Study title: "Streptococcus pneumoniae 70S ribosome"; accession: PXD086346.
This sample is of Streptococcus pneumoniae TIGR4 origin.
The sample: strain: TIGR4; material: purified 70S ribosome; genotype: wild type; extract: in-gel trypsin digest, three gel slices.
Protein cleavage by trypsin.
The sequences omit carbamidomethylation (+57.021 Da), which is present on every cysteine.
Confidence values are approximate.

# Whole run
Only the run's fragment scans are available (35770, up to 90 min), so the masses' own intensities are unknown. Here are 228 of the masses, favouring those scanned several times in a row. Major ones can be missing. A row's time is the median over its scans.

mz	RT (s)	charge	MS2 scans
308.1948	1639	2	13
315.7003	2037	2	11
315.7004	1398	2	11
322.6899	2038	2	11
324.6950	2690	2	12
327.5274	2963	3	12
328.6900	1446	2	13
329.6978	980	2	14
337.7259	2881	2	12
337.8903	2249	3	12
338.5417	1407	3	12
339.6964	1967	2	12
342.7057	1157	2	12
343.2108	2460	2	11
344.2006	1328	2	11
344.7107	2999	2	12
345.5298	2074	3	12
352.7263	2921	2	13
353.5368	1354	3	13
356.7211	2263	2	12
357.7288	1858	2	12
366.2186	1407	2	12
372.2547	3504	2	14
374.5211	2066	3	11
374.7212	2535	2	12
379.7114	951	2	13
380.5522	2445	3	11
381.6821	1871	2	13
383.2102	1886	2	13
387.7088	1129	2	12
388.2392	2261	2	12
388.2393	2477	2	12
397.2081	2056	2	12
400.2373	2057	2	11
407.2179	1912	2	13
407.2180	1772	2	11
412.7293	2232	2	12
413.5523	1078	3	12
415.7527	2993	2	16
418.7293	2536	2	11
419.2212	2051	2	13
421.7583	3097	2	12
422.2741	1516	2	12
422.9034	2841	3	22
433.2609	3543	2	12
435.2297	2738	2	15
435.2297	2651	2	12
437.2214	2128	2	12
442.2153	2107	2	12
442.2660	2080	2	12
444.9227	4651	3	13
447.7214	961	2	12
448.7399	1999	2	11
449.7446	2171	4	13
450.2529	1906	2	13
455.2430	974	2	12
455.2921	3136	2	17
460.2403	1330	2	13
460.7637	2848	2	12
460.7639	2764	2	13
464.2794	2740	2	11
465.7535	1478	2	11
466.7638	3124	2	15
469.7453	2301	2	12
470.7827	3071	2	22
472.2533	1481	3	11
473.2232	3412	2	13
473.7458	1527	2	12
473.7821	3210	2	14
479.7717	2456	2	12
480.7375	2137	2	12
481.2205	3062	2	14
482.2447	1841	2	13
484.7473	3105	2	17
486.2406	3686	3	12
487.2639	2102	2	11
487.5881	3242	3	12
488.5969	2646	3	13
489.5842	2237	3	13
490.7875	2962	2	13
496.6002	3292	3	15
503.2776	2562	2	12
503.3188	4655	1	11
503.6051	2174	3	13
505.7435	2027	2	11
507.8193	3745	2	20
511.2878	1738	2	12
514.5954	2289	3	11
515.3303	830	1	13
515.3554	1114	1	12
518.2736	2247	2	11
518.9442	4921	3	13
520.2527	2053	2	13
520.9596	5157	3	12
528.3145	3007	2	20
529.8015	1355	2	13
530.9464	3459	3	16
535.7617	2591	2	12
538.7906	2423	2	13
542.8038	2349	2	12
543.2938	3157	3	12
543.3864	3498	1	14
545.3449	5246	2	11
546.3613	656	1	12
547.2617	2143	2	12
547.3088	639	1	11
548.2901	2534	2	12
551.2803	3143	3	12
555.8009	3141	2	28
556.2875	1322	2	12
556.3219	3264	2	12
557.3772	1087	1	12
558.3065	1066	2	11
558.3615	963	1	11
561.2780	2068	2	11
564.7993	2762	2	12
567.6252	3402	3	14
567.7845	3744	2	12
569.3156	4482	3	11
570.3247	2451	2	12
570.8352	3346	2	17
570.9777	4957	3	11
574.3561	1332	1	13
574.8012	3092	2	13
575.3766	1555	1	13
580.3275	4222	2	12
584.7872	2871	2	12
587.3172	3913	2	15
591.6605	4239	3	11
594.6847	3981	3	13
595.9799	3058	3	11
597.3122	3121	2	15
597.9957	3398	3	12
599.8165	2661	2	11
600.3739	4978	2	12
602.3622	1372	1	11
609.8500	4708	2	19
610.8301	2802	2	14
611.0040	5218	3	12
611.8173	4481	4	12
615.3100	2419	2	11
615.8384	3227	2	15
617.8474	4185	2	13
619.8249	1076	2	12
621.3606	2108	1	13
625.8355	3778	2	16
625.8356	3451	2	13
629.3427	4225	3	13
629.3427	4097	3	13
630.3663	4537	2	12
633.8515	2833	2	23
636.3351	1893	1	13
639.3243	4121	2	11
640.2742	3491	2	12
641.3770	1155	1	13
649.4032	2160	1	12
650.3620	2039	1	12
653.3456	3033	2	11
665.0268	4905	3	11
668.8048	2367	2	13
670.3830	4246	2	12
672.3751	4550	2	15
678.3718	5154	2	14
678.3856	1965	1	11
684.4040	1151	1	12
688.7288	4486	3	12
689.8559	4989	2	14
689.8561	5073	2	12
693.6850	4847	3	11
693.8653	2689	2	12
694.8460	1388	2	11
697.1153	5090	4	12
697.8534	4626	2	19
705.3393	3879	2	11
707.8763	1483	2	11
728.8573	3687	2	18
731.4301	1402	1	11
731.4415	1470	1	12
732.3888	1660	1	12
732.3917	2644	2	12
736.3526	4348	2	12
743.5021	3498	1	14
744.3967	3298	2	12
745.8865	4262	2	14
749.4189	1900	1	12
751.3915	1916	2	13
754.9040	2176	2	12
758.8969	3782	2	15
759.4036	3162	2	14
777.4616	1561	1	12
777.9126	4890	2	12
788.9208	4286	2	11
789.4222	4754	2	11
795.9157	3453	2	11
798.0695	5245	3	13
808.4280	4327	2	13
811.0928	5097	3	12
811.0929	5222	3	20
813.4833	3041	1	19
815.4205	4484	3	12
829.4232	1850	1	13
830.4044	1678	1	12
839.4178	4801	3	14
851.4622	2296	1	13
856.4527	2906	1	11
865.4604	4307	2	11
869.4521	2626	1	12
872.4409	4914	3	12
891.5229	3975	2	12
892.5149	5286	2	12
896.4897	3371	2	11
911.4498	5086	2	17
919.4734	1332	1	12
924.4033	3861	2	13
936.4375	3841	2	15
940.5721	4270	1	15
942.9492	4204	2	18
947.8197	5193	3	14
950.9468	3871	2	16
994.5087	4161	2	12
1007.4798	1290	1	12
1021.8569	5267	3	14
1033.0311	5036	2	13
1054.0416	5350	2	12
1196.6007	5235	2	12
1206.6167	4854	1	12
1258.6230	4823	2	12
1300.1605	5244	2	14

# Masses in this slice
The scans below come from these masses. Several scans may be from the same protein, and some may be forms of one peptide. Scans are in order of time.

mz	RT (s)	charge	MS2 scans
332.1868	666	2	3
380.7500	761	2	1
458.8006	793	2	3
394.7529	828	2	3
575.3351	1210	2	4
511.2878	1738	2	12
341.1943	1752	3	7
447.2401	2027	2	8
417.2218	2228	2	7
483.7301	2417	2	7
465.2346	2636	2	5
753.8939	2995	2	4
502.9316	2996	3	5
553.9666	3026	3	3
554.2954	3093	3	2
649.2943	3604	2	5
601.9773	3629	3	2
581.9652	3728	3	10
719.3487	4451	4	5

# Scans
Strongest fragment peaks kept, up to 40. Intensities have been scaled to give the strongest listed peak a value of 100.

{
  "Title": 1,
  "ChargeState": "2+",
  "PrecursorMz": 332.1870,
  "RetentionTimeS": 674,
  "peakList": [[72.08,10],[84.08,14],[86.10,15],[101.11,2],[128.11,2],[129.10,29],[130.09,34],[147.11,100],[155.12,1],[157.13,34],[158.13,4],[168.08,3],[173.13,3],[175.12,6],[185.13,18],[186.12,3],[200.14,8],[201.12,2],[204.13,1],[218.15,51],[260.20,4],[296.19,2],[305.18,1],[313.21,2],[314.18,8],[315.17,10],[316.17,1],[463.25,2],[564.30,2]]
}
Annotated peaks:
m/z 147.11: y_1+
m/z 218.15: y_2+
m/z 305.18: y_3+
m/z 463.25: y_5+
m/z 564.30: y_6+
m/z 201.12: b_2+
m/z 129.10: y_1-H2O+
m/z 130.09: y_1-NH3+
m/z 200.14: y_2-H2O+
m/z 173.13: a_2+
m/z 72.08: imm V
m/z 84.08: imm K-NH3
m/z 101.11: imm K
Top hit: VTGTSAK (98%)
Source protein: Small ribosomal subunit protein bS18 (rpsR, P66472)

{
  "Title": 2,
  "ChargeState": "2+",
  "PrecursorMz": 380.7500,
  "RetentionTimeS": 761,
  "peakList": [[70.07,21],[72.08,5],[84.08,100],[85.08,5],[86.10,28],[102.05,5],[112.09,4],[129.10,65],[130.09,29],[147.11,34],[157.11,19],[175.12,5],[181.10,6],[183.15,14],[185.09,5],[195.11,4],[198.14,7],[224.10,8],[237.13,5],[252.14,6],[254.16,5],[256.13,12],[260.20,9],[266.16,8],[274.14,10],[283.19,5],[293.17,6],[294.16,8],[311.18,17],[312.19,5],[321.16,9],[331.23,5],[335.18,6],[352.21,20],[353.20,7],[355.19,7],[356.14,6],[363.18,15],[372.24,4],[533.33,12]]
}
Annotated peaks:
m/z 147.11: y_1+
m/z 260.20: y_2+
m/z 331.23: y_3+
m/z 533.33: y_5+
m/z 129.10: y_1-H2O+
m/z 130.09: y_1-NH3+
m/z 312.19: b_3-NH3+
m/z 372.24: precursor-NH3++
m/z 256.13: internal TTA-H2O
m/z 274.14: internal TTA
m/z 72.08: imm V
m/z 84.08: imm K-NH3
m/z 86.10: imm L/I
Top hit: KVTTAIK (95%)
Source protein: Small ribosomal subunit protein bS18 (rpsR, P66472)

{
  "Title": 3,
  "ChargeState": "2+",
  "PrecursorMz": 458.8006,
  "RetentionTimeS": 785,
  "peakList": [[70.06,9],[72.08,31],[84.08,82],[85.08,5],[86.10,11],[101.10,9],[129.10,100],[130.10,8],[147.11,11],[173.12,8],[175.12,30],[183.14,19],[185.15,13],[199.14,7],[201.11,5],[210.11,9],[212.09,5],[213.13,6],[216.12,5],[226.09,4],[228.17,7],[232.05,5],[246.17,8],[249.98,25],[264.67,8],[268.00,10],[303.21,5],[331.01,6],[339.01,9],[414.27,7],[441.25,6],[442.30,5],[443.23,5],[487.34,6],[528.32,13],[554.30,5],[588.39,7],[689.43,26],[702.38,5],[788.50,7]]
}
Against scan 2, this peptide measures about 156.10 Da heavier. Shifted by that mass: that scan's y_1+ to 303.21 (y_2+ here), y_3+ to 487.34 (y_4+ here), y_5+ to 689.43 (y_6+ here).
Annotated peaks:
m/z 175.12: y_1+
m/z 303.21: y_2+
m/z 487.34: y_4+
m/z 588.39: y_5+
m/z 689.43: y_6+
m/z 788.50: y_7+
m/z 228.17: b_2+
m/z 414.27: internal TAIK
m/z 72.08: imm V
m/z 84.08: imm K-NH3
m/z 86.10: imm L/I
Top hit: KVTTAIKR (99%)
Source protein: Small ribosomal subunit protein bS18 (rpsR, P66472)

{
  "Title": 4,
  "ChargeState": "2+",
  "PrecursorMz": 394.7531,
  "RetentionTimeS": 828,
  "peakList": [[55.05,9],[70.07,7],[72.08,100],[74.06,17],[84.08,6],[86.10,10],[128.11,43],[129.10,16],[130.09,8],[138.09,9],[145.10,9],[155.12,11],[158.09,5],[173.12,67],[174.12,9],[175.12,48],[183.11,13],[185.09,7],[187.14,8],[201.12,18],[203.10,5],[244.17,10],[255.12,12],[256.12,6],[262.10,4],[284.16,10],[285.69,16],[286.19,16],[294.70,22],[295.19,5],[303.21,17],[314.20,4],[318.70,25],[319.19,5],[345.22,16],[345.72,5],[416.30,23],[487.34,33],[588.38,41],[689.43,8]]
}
Against scan 3, the neutral mass is about 128.09 Da lighter. The peaks in common include scan 3's y_1+, y_2+, y_4+, y_5+ and y_6+.
Annotated peaks:
m/z 175.12: y_1+
m/z 303.21: y_2+
m/z 416.30: y_3+
m/z 487.34: y_4+
m/z 244.17: y_4++
m/z 588.38: y_5+
m/z 294.70: y_5++
m/z 689.43: y_6+
m/z 345.22: y_6++
m/z 201.12: b_2+
m/z 158.09: y_1-NH3+
m/z 286.19: y_2-NH3+
m/z 285.69: y_5-H2O++
m/z 183.11: b_2-H2O+
m/z 284.16: b_3-H2O+
m/z 185.09: internal TT-H2O
m/z 203.10: internal TT
m/z 72.08: imm V
m/z 74.06: imm T
m/z 84.08: imm K-NH3
m/z 86.10: imm L/I
Top hit: VTTAIKR (99%)
Source protein: Small ribosomal subunit protein bS18 (rpsR, P66472)

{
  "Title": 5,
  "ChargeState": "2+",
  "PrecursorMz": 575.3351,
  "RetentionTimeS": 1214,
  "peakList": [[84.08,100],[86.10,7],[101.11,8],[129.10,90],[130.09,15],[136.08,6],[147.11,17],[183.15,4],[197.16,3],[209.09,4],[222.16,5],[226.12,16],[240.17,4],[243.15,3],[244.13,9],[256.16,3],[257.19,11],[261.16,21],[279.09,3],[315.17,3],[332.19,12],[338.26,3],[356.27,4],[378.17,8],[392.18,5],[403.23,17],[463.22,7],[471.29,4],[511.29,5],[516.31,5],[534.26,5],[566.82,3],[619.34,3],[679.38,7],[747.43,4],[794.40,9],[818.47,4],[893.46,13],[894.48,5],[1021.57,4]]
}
Annotated peaks:
m/z 147.11: y_1+
m/z 261.16: y_2+
m/z 332.19: y_3+
m/z 403.23: y_4+
m/z 516.31: y_5+
m/z 679.38: y_6+
m/z 794.40: y_7+
m/z 893.46: y_8+
m/z 1021.57: y_9+
m/z 511.29: y_9++
m/z 356.27: b_3+
m/z 471.29: b_4+
m/z 747.43: b_6+
m/z 818.47: b_7+
m/z 129.10: y_1-H2O+
m/z 243.15: y_2-H2O+
m/z 244.13: y_2-NH3+
m/z 315.17: y_3-NH3+
m/z 240.17: b_2-NH3+
m/z 338.26: b_3-H2O+
m/z 101.11: a_1+
m/z 566.82: precursor-NH3++
m/z 256.16: internal IAA
m/z 378.17: internal VDY
m/z 392.18: internal DYI
m/z 84.08: imm K-NH3
m/z 86.10: imm L/I
m/z 136.08: imm Y
Top hit: KKVDYIAANK (99%)
Source protein: Small ribosomal subunit protein bS18 (rpsR, P66472)

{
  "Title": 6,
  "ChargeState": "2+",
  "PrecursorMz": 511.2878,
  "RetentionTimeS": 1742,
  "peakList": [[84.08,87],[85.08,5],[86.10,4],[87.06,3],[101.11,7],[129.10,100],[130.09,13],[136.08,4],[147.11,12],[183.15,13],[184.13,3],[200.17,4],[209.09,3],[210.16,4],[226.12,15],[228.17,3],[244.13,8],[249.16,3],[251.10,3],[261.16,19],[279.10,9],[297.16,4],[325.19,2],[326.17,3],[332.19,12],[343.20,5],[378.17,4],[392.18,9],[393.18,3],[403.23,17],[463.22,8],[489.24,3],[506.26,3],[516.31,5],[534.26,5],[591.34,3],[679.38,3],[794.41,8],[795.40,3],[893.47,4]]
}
Compared with scan 5, the neutral mass is about 128.09 Da lighter. The peaks in common include scan 5's y_1+, y_2+, y_3+, y_4+, y_5+, y_6+, y_7+ and y_8+. Moved by the same mass: scan 5's b_3+ to 228.17 (b_2+ here), b_4+ to 343.20 (b_3+ here).
Annotated peaks:
m/z 147.11: y_1+
m/z 261.16: y_2+
m/z 332.19: y_3+
m/z 403.23: y_4+
m/z 516.31: y_5+
m/z 679.38: y_6+
m/z 794.41: y_7+
m/z 893.47: y_8+
m/z 228.17: b_2+
m/z 343.20: b_3+
m/z 506.26: b_4+
m/z 129.10: y_1-H2O+
m/z 244.13: y_2-NH3+
m/z 210.16: b_2-H2O+
m/z 325.19: b_3-H2O+
m/z 326.17: b_3-NH3+
m/z 489.24: b_4-NH3+
m/z 101.11: a_1+
m/z 200.17: a_2+
m/z 378.17: internal VDY
m/z 392.18: internal DYI
m/z 463.22: internal DYIA
m/z 84.08: imm K-NH3
m/z 86.10: imm L/I
m/z 87.06: imm N
m/z 136.08: imm Y
Top hit: KVDYIAANK (99%)
Source protein: Small ribosomal subunit protein bS18 (rpsR, P66472)

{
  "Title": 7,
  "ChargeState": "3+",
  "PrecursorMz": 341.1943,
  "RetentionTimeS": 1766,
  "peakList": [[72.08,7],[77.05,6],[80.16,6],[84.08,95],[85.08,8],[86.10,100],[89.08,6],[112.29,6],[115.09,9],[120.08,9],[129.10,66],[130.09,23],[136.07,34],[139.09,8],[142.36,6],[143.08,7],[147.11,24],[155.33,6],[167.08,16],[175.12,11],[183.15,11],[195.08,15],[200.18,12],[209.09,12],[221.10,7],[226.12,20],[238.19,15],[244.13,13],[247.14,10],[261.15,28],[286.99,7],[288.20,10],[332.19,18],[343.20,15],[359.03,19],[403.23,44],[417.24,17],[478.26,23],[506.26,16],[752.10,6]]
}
The same neutral mass as scan 6, in a different charge state and at about the same time. Recurring here: that scan's b_3+, b_4+, y_1+, y_2+, y_3+ and y_4+.
Annotated peaks:
m/z 147.11: y_1+
m/z 261.15: y_2+
m/z 332.19: y_3+
m/z 403.23: y_4+
m/z 343.20: b_3+
m/z 506.26: b_4+
m/z 129.10: y_1-H2O+
m/z 244.13: y_2-NH3+
m/z 200.18: a_2+
m/z 478.26: a_4+
m/z 115.09: internal AA-CO
m/z 143.08: internal AA
m/z 72.08: imm V
m/z 86.10: imm L/I
m/z 136.07: imm Y
Top hit: KVDYIAANK (99%)
Source protein: Small ribosomal subunit protein bS18 (rpsR, P66472)

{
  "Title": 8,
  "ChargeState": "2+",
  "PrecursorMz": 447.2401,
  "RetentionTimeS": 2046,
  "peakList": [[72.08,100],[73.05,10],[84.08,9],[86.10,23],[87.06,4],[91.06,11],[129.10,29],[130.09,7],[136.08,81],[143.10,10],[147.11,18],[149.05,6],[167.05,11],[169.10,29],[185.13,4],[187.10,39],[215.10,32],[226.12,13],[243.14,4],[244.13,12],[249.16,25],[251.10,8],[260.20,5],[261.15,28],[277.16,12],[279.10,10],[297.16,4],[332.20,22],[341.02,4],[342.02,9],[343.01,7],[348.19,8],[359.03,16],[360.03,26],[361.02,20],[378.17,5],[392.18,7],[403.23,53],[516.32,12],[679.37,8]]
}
Relative to scan 6, the neutral mass is about 128.10 Da lighter. Shared peaks include that scan's y_1+, y_2+, y_3+, y_4+, y_5+ and y_6+. Moved by the same mass: that scan's b_3+ to 215.10 (b_2+ here), b_4+ to 378.17 (b_3+ here).
Annotated peaks:
m/z 147.11: y_1+
m/z 261.15: y_2+
m/z 332.20: y_3+
m/z 403.23: y_4+
m/z 516.32: y_5+
m/z 679.37: y_6+
m/z 215.10: b_2+
m/z 378.17: b_3+
m/z 129.10: y_1-H2O+
m/z 130.09: y_1-NH3+
m/z 244.13: y_2-NH3+
m/z 187.10: a_2+
m/z 185.13: internal IA
m/z 249.16: internal YI-CO
m/z 251.10: internal DY-CO
m/z 277.16: internal YI
m/z 279.10: internal DY
m/z 348.19: internal YIA
m/z 392.18: internal DYI
m/z 72.08: imm V
m/z 84.08: imm K-NH3
m/z 86.10: imm L/I
m/z 87.06: imm N
m/z 136.08: imm Y
Top hit: VDYIAANK (99%)
Source protein: Small ribosomal subunit protein bS18 (rpsR, P66472)

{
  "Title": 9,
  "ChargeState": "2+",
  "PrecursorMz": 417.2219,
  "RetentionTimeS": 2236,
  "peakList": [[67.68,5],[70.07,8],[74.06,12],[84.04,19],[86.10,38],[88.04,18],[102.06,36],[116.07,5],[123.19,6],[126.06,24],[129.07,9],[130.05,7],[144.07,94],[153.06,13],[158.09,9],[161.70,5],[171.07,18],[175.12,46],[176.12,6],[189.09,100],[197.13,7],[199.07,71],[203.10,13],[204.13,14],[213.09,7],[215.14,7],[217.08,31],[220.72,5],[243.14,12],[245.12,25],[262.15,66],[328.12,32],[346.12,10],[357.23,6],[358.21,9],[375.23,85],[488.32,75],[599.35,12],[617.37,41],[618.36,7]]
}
Annotated peaks:
m/z 175.12: y_1+
m/z 262.15: y_2+
m/z 375.23: y_3+
m/z 488.32: y_4+
m/z 617.37: y_5+
m/z 217.08: b_2+
m/z 346.12: b_3+
m/z 158.09: y_1-NH3+
m/z 245.12: y_2-NH3+
m/z 357.23: y_3-H2O+
m/z 358.21: y_3-NH3+
m/z 599.35: y_5-H2O+
m/z 199.07: b_2-H2O+
m/z 328.12: b_3-H2O+
m/z 88.04: a_1+
m/z 189.09: a_2+
m/z 215.14: internal EL-CO
m/z 243.14: internal EL
m/z 74.06: imm T
m/z 84.04: imm E-H2O
m/z 86.10: imm L/I
m/z 102.06: imm E
Top hit: DTELLSR (99%)
Source protein: Small ribosomal subunit protein bS18 (rpsR, P66472)

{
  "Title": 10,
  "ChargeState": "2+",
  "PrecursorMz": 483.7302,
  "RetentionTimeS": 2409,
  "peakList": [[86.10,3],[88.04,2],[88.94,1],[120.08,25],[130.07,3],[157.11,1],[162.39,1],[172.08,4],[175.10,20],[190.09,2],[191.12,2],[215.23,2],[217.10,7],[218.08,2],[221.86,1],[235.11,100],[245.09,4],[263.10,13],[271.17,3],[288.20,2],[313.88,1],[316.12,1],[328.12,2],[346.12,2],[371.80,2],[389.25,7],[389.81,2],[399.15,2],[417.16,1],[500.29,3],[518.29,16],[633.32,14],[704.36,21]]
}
Annotated peaks:
m/z 288.20: y_2+
m/z 389.25: y_3+
m/z 518.29: y_4+
m/z 633.32: y_5+
m/z 704.36: y_6+
m/z 263.10: b_2+
m/z 157.11: y_1-H2O+
m/z 271.17: y_2-NH3+
m/z 500.29: y_4-H2O+
m/z 316.12: b_3-H2O+
m/z 88.04: a_1+
m/z 235.11: a_2+
m/z 417.16: internal ADET
m/z 86.10: imm L/I
m/z 120.08: imm F
Top hit: DFADETIR (99%)
Source protein: DEAD-box ATP-dependent RNA helicase CshA (cshA, P0A4D7)

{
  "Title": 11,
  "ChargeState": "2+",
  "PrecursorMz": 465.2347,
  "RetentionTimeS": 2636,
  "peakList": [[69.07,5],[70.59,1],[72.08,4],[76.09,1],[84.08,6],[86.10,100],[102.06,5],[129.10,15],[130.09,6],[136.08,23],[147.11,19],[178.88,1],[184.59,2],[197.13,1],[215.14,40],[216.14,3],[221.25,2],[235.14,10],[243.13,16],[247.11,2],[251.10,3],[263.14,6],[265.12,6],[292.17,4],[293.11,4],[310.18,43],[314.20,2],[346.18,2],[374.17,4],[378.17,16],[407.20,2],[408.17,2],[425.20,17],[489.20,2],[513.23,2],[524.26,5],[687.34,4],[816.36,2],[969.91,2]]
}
Annotated peaks:
m/z 147.11: y_1+
m/z 310.18: y_2+
m/z 425.20: y_3+
m/z 687.34: y_5+
m/z 243.13: b_2+
m/z 129.10: y_1-H2O+
m/z 130.09: y_1-NH3+
m/z 292.17: y_2-H2O+
m/z 215.14: a_2+
m/z 235.14: internal YV-CO
m/z 263.14: internal YV
m/z 378.17: internal YVD
m/z 72.08: imm V
m/z 84.08: imm K-NH3
m/z 86.10: imm L/I
m/z 102.06: imm E
m/z 136.08: imm Y
m/z 216.14: a_2+ iso1
Top hit: IEYVDYK (99%)
Source protein: Small ribosomal subunit protein bS18 (rpsR, P66472)

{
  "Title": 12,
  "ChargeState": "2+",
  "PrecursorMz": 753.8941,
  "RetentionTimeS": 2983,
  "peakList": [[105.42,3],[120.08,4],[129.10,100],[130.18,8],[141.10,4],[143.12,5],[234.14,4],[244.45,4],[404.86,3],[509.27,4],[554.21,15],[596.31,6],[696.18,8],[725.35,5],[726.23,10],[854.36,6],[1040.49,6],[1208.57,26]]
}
Annotated peaks:
m/z 234.14: y_2+
m/z 509.27: y_4+
m/z 596.31: y_5+
m/z 725.35: y_6+
m/z 1040.49: y_9+
m/z 1208.57: y_11+
m/z 129.10: y_1-H2O+
m/z 143.12: a_2+
m/z 120.08: imm F
Top hit: GLKPASVEESFQSK (90%)
Source protein: DEAD-box ATP-dependent RNA helicase CshA (cshA, P0A4D7)

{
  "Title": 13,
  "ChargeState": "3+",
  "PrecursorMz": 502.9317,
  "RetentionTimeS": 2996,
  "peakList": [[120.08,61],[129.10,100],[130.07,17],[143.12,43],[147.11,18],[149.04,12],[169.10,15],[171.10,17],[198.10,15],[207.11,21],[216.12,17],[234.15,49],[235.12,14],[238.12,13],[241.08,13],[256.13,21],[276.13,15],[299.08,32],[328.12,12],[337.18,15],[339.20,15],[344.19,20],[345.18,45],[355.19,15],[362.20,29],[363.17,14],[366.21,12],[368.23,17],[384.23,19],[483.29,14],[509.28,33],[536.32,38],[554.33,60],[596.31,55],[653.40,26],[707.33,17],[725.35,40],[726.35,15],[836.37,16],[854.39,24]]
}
Same neutral mass as scan 12, at another charge and at about the same time. The peaks in common include scan 12's y_2+, y_4+, y_5+ and y_6+.
Annotated peaks:
m/z 147.11: y_1+
m/z 234.15: y_2+
m/z 362.20: y_3+
m/z 509.28: y_4+
m/z 596.31: y_5+
m/z 725.35: y_6+
m/z 854.39: y_7+
m/z 554.33: b_6+
m/z 653.40: b_7+
m/z 129.10: y_1-H2O+
m/z 344.19: y_3-H2O+
m/z 345.18: y_3-NH3+
m/z 707.33: y_6-H2O+
m/z 536.32: b_6-H2O+
m/z 143.12: a_2+
m/z 169.10: internal PA
m/z 238.12: internal PAS-H2O
m/z 256.13: internal PAS
m/z 276.13: internal FQ
m/z 363.17: internal SFQ
m/z 384.23: internal KPAS
m/z 120.08: imm F
Top hit: GLKPASVEESFQSK (99%)
Source protein: DEAD-box ATP-dependent RNA helicase CshA (cshA, P0A4D7)

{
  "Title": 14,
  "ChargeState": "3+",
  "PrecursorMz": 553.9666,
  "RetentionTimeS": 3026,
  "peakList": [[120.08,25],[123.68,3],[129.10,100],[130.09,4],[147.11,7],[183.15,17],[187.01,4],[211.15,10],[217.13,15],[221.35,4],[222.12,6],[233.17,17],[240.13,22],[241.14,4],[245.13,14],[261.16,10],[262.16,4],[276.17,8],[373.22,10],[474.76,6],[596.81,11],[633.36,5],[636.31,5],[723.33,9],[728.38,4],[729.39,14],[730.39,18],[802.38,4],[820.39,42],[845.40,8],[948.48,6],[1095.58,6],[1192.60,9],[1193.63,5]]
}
Annotated peaks:
m/z 147.11: y_1+
m/z 261.16: y_3+
m/z 636.31: y_7+
m/z 820.39: y_9+
m/z 948.48: y_10+
m/z 1192.60: y_12+
m/z 596.81: y_12++
m/z 129.10: y_1-H2O+
m/z 130.09: y_1-NH3+
m/z 802.38: y_9-H2O+
m/z 240.13: b_2-H2O+
m/z 373.22: internal PFK
m/z 120.08: imm F
Top hit: EKPLPFKPSGNGFGGK (90%)
Source protein: DEAD-box ATP-dependent RNA helicase CshA (cshA, P0A4D7)

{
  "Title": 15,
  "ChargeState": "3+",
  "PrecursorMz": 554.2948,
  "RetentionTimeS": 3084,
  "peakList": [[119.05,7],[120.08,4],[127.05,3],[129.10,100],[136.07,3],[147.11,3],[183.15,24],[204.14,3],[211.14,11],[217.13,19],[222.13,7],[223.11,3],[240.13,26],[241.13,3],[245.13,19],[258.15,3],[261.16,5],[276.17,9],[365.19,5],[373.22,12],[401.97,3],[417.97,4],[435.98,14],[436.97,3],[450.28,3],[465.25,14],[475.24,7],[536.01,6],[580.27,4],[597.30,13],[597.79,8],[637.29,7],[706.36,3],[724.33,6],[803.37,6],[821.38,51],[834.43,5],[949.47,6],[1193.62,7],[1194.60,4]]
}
Compared with scan 14, the neutral mass is about 0.98 Da heavier. Shared peaks include that scan's y_1+ and y_3+. Shifted by that mass, divided by the ion's charge: scan 14's y_7+ to 637.29, y_9+ to 821.38, y_10+ to 949.47, y_12++ to 597.30.
Annotated peaks:
m/z 147.11: y_1+
m/z 204.14: y_2+
m/z 261.16: y_3+
m/z 465.25: y_5+
m/z 580.27: y_6+
m/z 637.29: y_7+
m/z 724.33: y_8+
m/z 821.38: y_9+
m/z 949.47: y_10+
m/z 475.24: y_10++
m/z 597.30: y_12++
m/z 258.15: b_2+
m/z 129.10: y_1-H2O+
m/z 803.37: y_9-H2O+
m/z 240.13: b_2-H2O+
m/z 373.22: internal PFK
m/z 120.08: imm F
Top hit: EKPLPFKPSGN[Deamidated]GFGGK (99%)
Source protein: DEAD-box ATP-dependent RNA helicase CshA (cshA, P0A4D7)

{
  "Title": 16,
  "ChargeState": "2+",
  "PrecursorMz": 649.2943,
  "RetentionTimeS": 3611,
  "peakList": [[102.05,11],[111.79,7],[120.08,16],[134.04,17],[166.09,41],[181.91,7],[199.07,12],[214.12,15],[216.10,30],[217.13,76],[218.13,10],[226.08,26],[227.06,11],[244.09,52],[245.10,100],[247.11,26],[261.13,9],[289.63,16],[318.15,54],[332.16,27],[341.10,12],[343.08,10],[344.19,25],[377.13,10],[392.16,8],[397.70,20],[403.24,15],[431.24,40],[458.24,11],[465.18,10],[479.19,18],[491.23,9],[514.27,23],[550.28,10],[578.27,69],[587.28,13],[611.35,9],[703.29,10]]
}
Annotated peaks:
m/z 134.04: y_1+
m/z 377.13: y_3+
m/z 247.11: b_2+
m/z 318.15: b_3+
m/z 431.24: b_4+
m/z 578.27: b_5+
m/z 703.29: y_6-NH3+
m/z 403.24: a_4+
m/z 332.16: internal M[Oxidation]AL
m/z 344.19: internal PFV
m/z 392.16: internal M[Oxidation]PF
m/z 458.24: internal PFVN
m/z 491.23: internal M[Oxidation]PFV
m/z 102.05: imm E
m/z 120.08: imm F
Top hit: VM[Oxidation]ALM[Oxidation]PFVNED (99%)
Source protein: Small ribosomal subunit protein bS18 (rpsR, P66472)

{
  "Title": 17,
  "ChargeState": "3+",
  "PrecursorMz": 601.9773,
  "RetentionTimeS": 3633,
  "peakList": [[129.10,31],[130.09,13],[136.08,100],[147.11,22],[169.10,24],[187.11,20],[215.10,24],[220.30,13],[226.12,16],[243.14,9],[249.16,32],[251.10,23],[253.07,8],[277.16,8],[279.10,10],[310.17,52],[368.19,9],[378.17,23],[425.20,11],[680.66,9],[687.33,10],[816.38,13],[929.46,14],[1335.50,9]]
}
Compared with scan 11, this peptide measures about 874.46 Da heavier. Recurring here: that scan's y_1+, y_2+, y_3+ and y_5+.
Annotated peaks:
m/z 147.11: y_1+
m/z 310.17: y_2+
m/z 425.20: y_3+
m/z 687.33: y_5+
m/z 816.38: y_6+
m/z 929.46: y_7+
m/z 215.10: b_2+
m/z 378.17: b_3+
m/z 129.10: y_1-H2O+
m/z 130.09: y_1-NH3+
m/z 187.11: a_2+
m/z 243.14: internal NK
m/z 249.16: internal YI-CO
m/z 251.10: internal DY-CO
m/z 277.16: internal YI
m/z 279.10: internal DY
m/z 136.08: imm Y
Top hit: VDYIAANKIEYVDYK (99%)
Source protein: Small ribosomal subunit protein bS18 (rpsR, P66472)

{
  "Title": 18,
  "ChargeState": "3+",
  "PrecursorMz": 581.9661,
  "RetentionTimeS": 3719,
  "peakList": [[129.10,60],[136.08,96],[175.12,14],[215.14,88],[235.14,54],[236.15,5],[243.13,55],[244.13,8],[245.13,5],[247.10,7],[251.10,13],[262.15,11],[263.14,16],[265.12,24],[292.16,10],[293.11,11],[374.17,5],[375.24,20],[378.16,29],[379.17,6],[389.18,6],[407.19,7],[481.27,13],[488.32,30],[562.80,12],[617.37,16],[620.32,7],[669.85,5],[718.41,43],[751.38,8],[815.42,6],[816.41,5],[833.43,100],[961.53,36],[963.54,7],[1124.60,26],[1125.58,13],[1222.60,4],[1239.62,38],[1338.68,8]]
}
Against scan 11, the neutral mass is about 814.42 Da heavier. Recurring here: that scan's b_2+. Shifted by that mass: that scan's y_1+ to 961.53 (y_8+ here), y_2+ to 1124.60 (y_9+ here), y_3+ to 1239.62 (y_10+ here).
Annotated peaks:
m/z 175.12: y_1+
m/z 262.15: y_2+
m/z 375.24: y_3+
m/z 488.32: y_4+
m/z 617.37: y_5+
m/z 718.41: y_6+
m/z 833.43: y_7+
m/z 961.53: y_8+
m/z 481.27: y_8++
m/z 1124.60: y_9+
m/z 562.80: y_9++
m/z 1239.62: y_10+
m/z 620.32: y_10++
m/z 1338.68: y_11+
m/z 669.85: y_11++
m/z 751.38: y_12++
m/z 243.13: b_2+
m/z 245.13: y_2-NH3+
m/z 236.15: y_4-NH3++
m/z 815.42: y_7-H2O+
m/z 816.41: y_7-NH3+
m/z 1222.60: y_10-NH3+
m/z 215.14: a_2+
m/z 235.14: internal YV-CO
m/z 263.14: internal YV
m/z 265.12: internal EY-CO
m/z 292.16: internal YK
m/z 293.11: internal EY
m/z 407.19: internal DYK
m/z 136.08: imm Y
Top hit: IEYVDYKDTELLSR (99%)
Source protein: Small ribosomal subunit protein bS18 (rpsR, P66472)

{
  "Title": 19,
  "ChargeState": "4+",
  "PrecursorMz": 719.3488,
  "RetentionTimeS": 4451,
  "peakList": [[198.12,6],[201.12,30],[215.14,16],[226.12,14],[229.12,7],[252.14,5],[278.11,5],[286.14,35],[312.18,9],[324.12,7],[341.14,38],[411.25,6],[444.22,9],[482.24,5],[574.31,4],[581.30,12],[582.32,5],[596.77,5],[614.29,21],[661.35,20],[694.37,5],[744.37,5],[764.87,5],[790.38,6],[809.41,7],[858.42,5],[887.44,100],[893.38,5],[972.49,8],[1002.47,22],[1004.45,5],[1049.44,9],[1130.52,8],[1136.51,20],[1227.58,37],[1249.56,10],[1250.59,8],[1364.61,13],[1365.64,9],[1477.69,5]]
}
Annotated peaks:
m/z 312.18: y_2+
m/z 411.25: y_3+
m/z 574.31: y_4+
m/z 661.35: y_5+
m/z 790.38: y_6+
m/z 887.44: y_7+
m/z 444.22: y_7++
m/z 1002.47: y_8+
m/z 1130.52: y_9+
m/z 1227.58: y_10+
m/z 614.29: y_10++
m/z 286.14: b_3+
m/z 198.12: internal PQ-CO
m/z 201.12: internal IS
m/z 226.12: internal PQ
m/z 229.12: internal LD
m/z 278.11: internal YN
m/z 341.14: internal PQD
Top hit: GLDISGVTHVYNYDIPQDPESYVHR (90%)
Source protein: DEAD-box ATP-dependent RNA helicase CshA (cshA, P0A4D7)

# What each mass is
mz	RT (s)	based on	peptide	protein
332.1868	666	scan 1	VTGTSAK	rpsR
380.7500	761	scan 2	KVTTAIK	rpsR
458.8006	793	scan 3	KVTTAIKR	rpsR
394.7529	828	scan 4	VTTAIKR	rpsR
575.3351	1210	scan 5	KKVDYIAANK	rpsR
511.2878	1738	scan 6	KVDYIAANK	rpsR
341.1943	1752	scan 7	KVDYIAANK	rpsR
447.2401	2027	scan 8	VDYIAANK	rpsR
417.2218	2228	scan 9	DTELLSR	rpsR
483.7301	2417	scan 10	DFADETIR	cshA
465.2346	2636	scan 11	IEYVDYK	rpsR
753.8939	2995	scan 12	GLKPASVEESFQSK	cshA
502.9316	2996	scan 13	GLKPASVEESFQSK	cshA
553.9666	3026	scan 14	EKPLPFKPSGNGFGGK	cshA
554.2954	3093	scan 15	EKPLPFKPSGN[Deamidated]GFGGK	cshA
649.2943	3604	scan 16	VM[Oxidation]ALM[Oxidation]PFVNED	rpsR
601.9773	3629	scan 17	VDYIAANKIEYVDYK	rpsR
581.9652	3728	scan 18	IEYVDYKDTELLSR	rpsR
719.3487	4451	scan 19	GLDISGVTHVYNYDIPQDPESYVHR	cshA

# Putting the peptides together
- Scans 1, 2, 3, 4, 5, 6, 7, 8, 9, 11, 16, 17 and 18: 12 peptides of Small ribosomal subunit protein bS18 (rpsR, P66472). These scans cover residues 13-36, 49-55, 59-66 and 69-79 of its 79 residues.
- Scans 10, 12, 13, 14, 15 and 19: 4 peptides of DEAD-box ATP-dependent RNA helicase CshA (cshA, P0A4D7). These scans cover residues 302-326, 364-377, 388-395 and 440-455 of its 524 residues.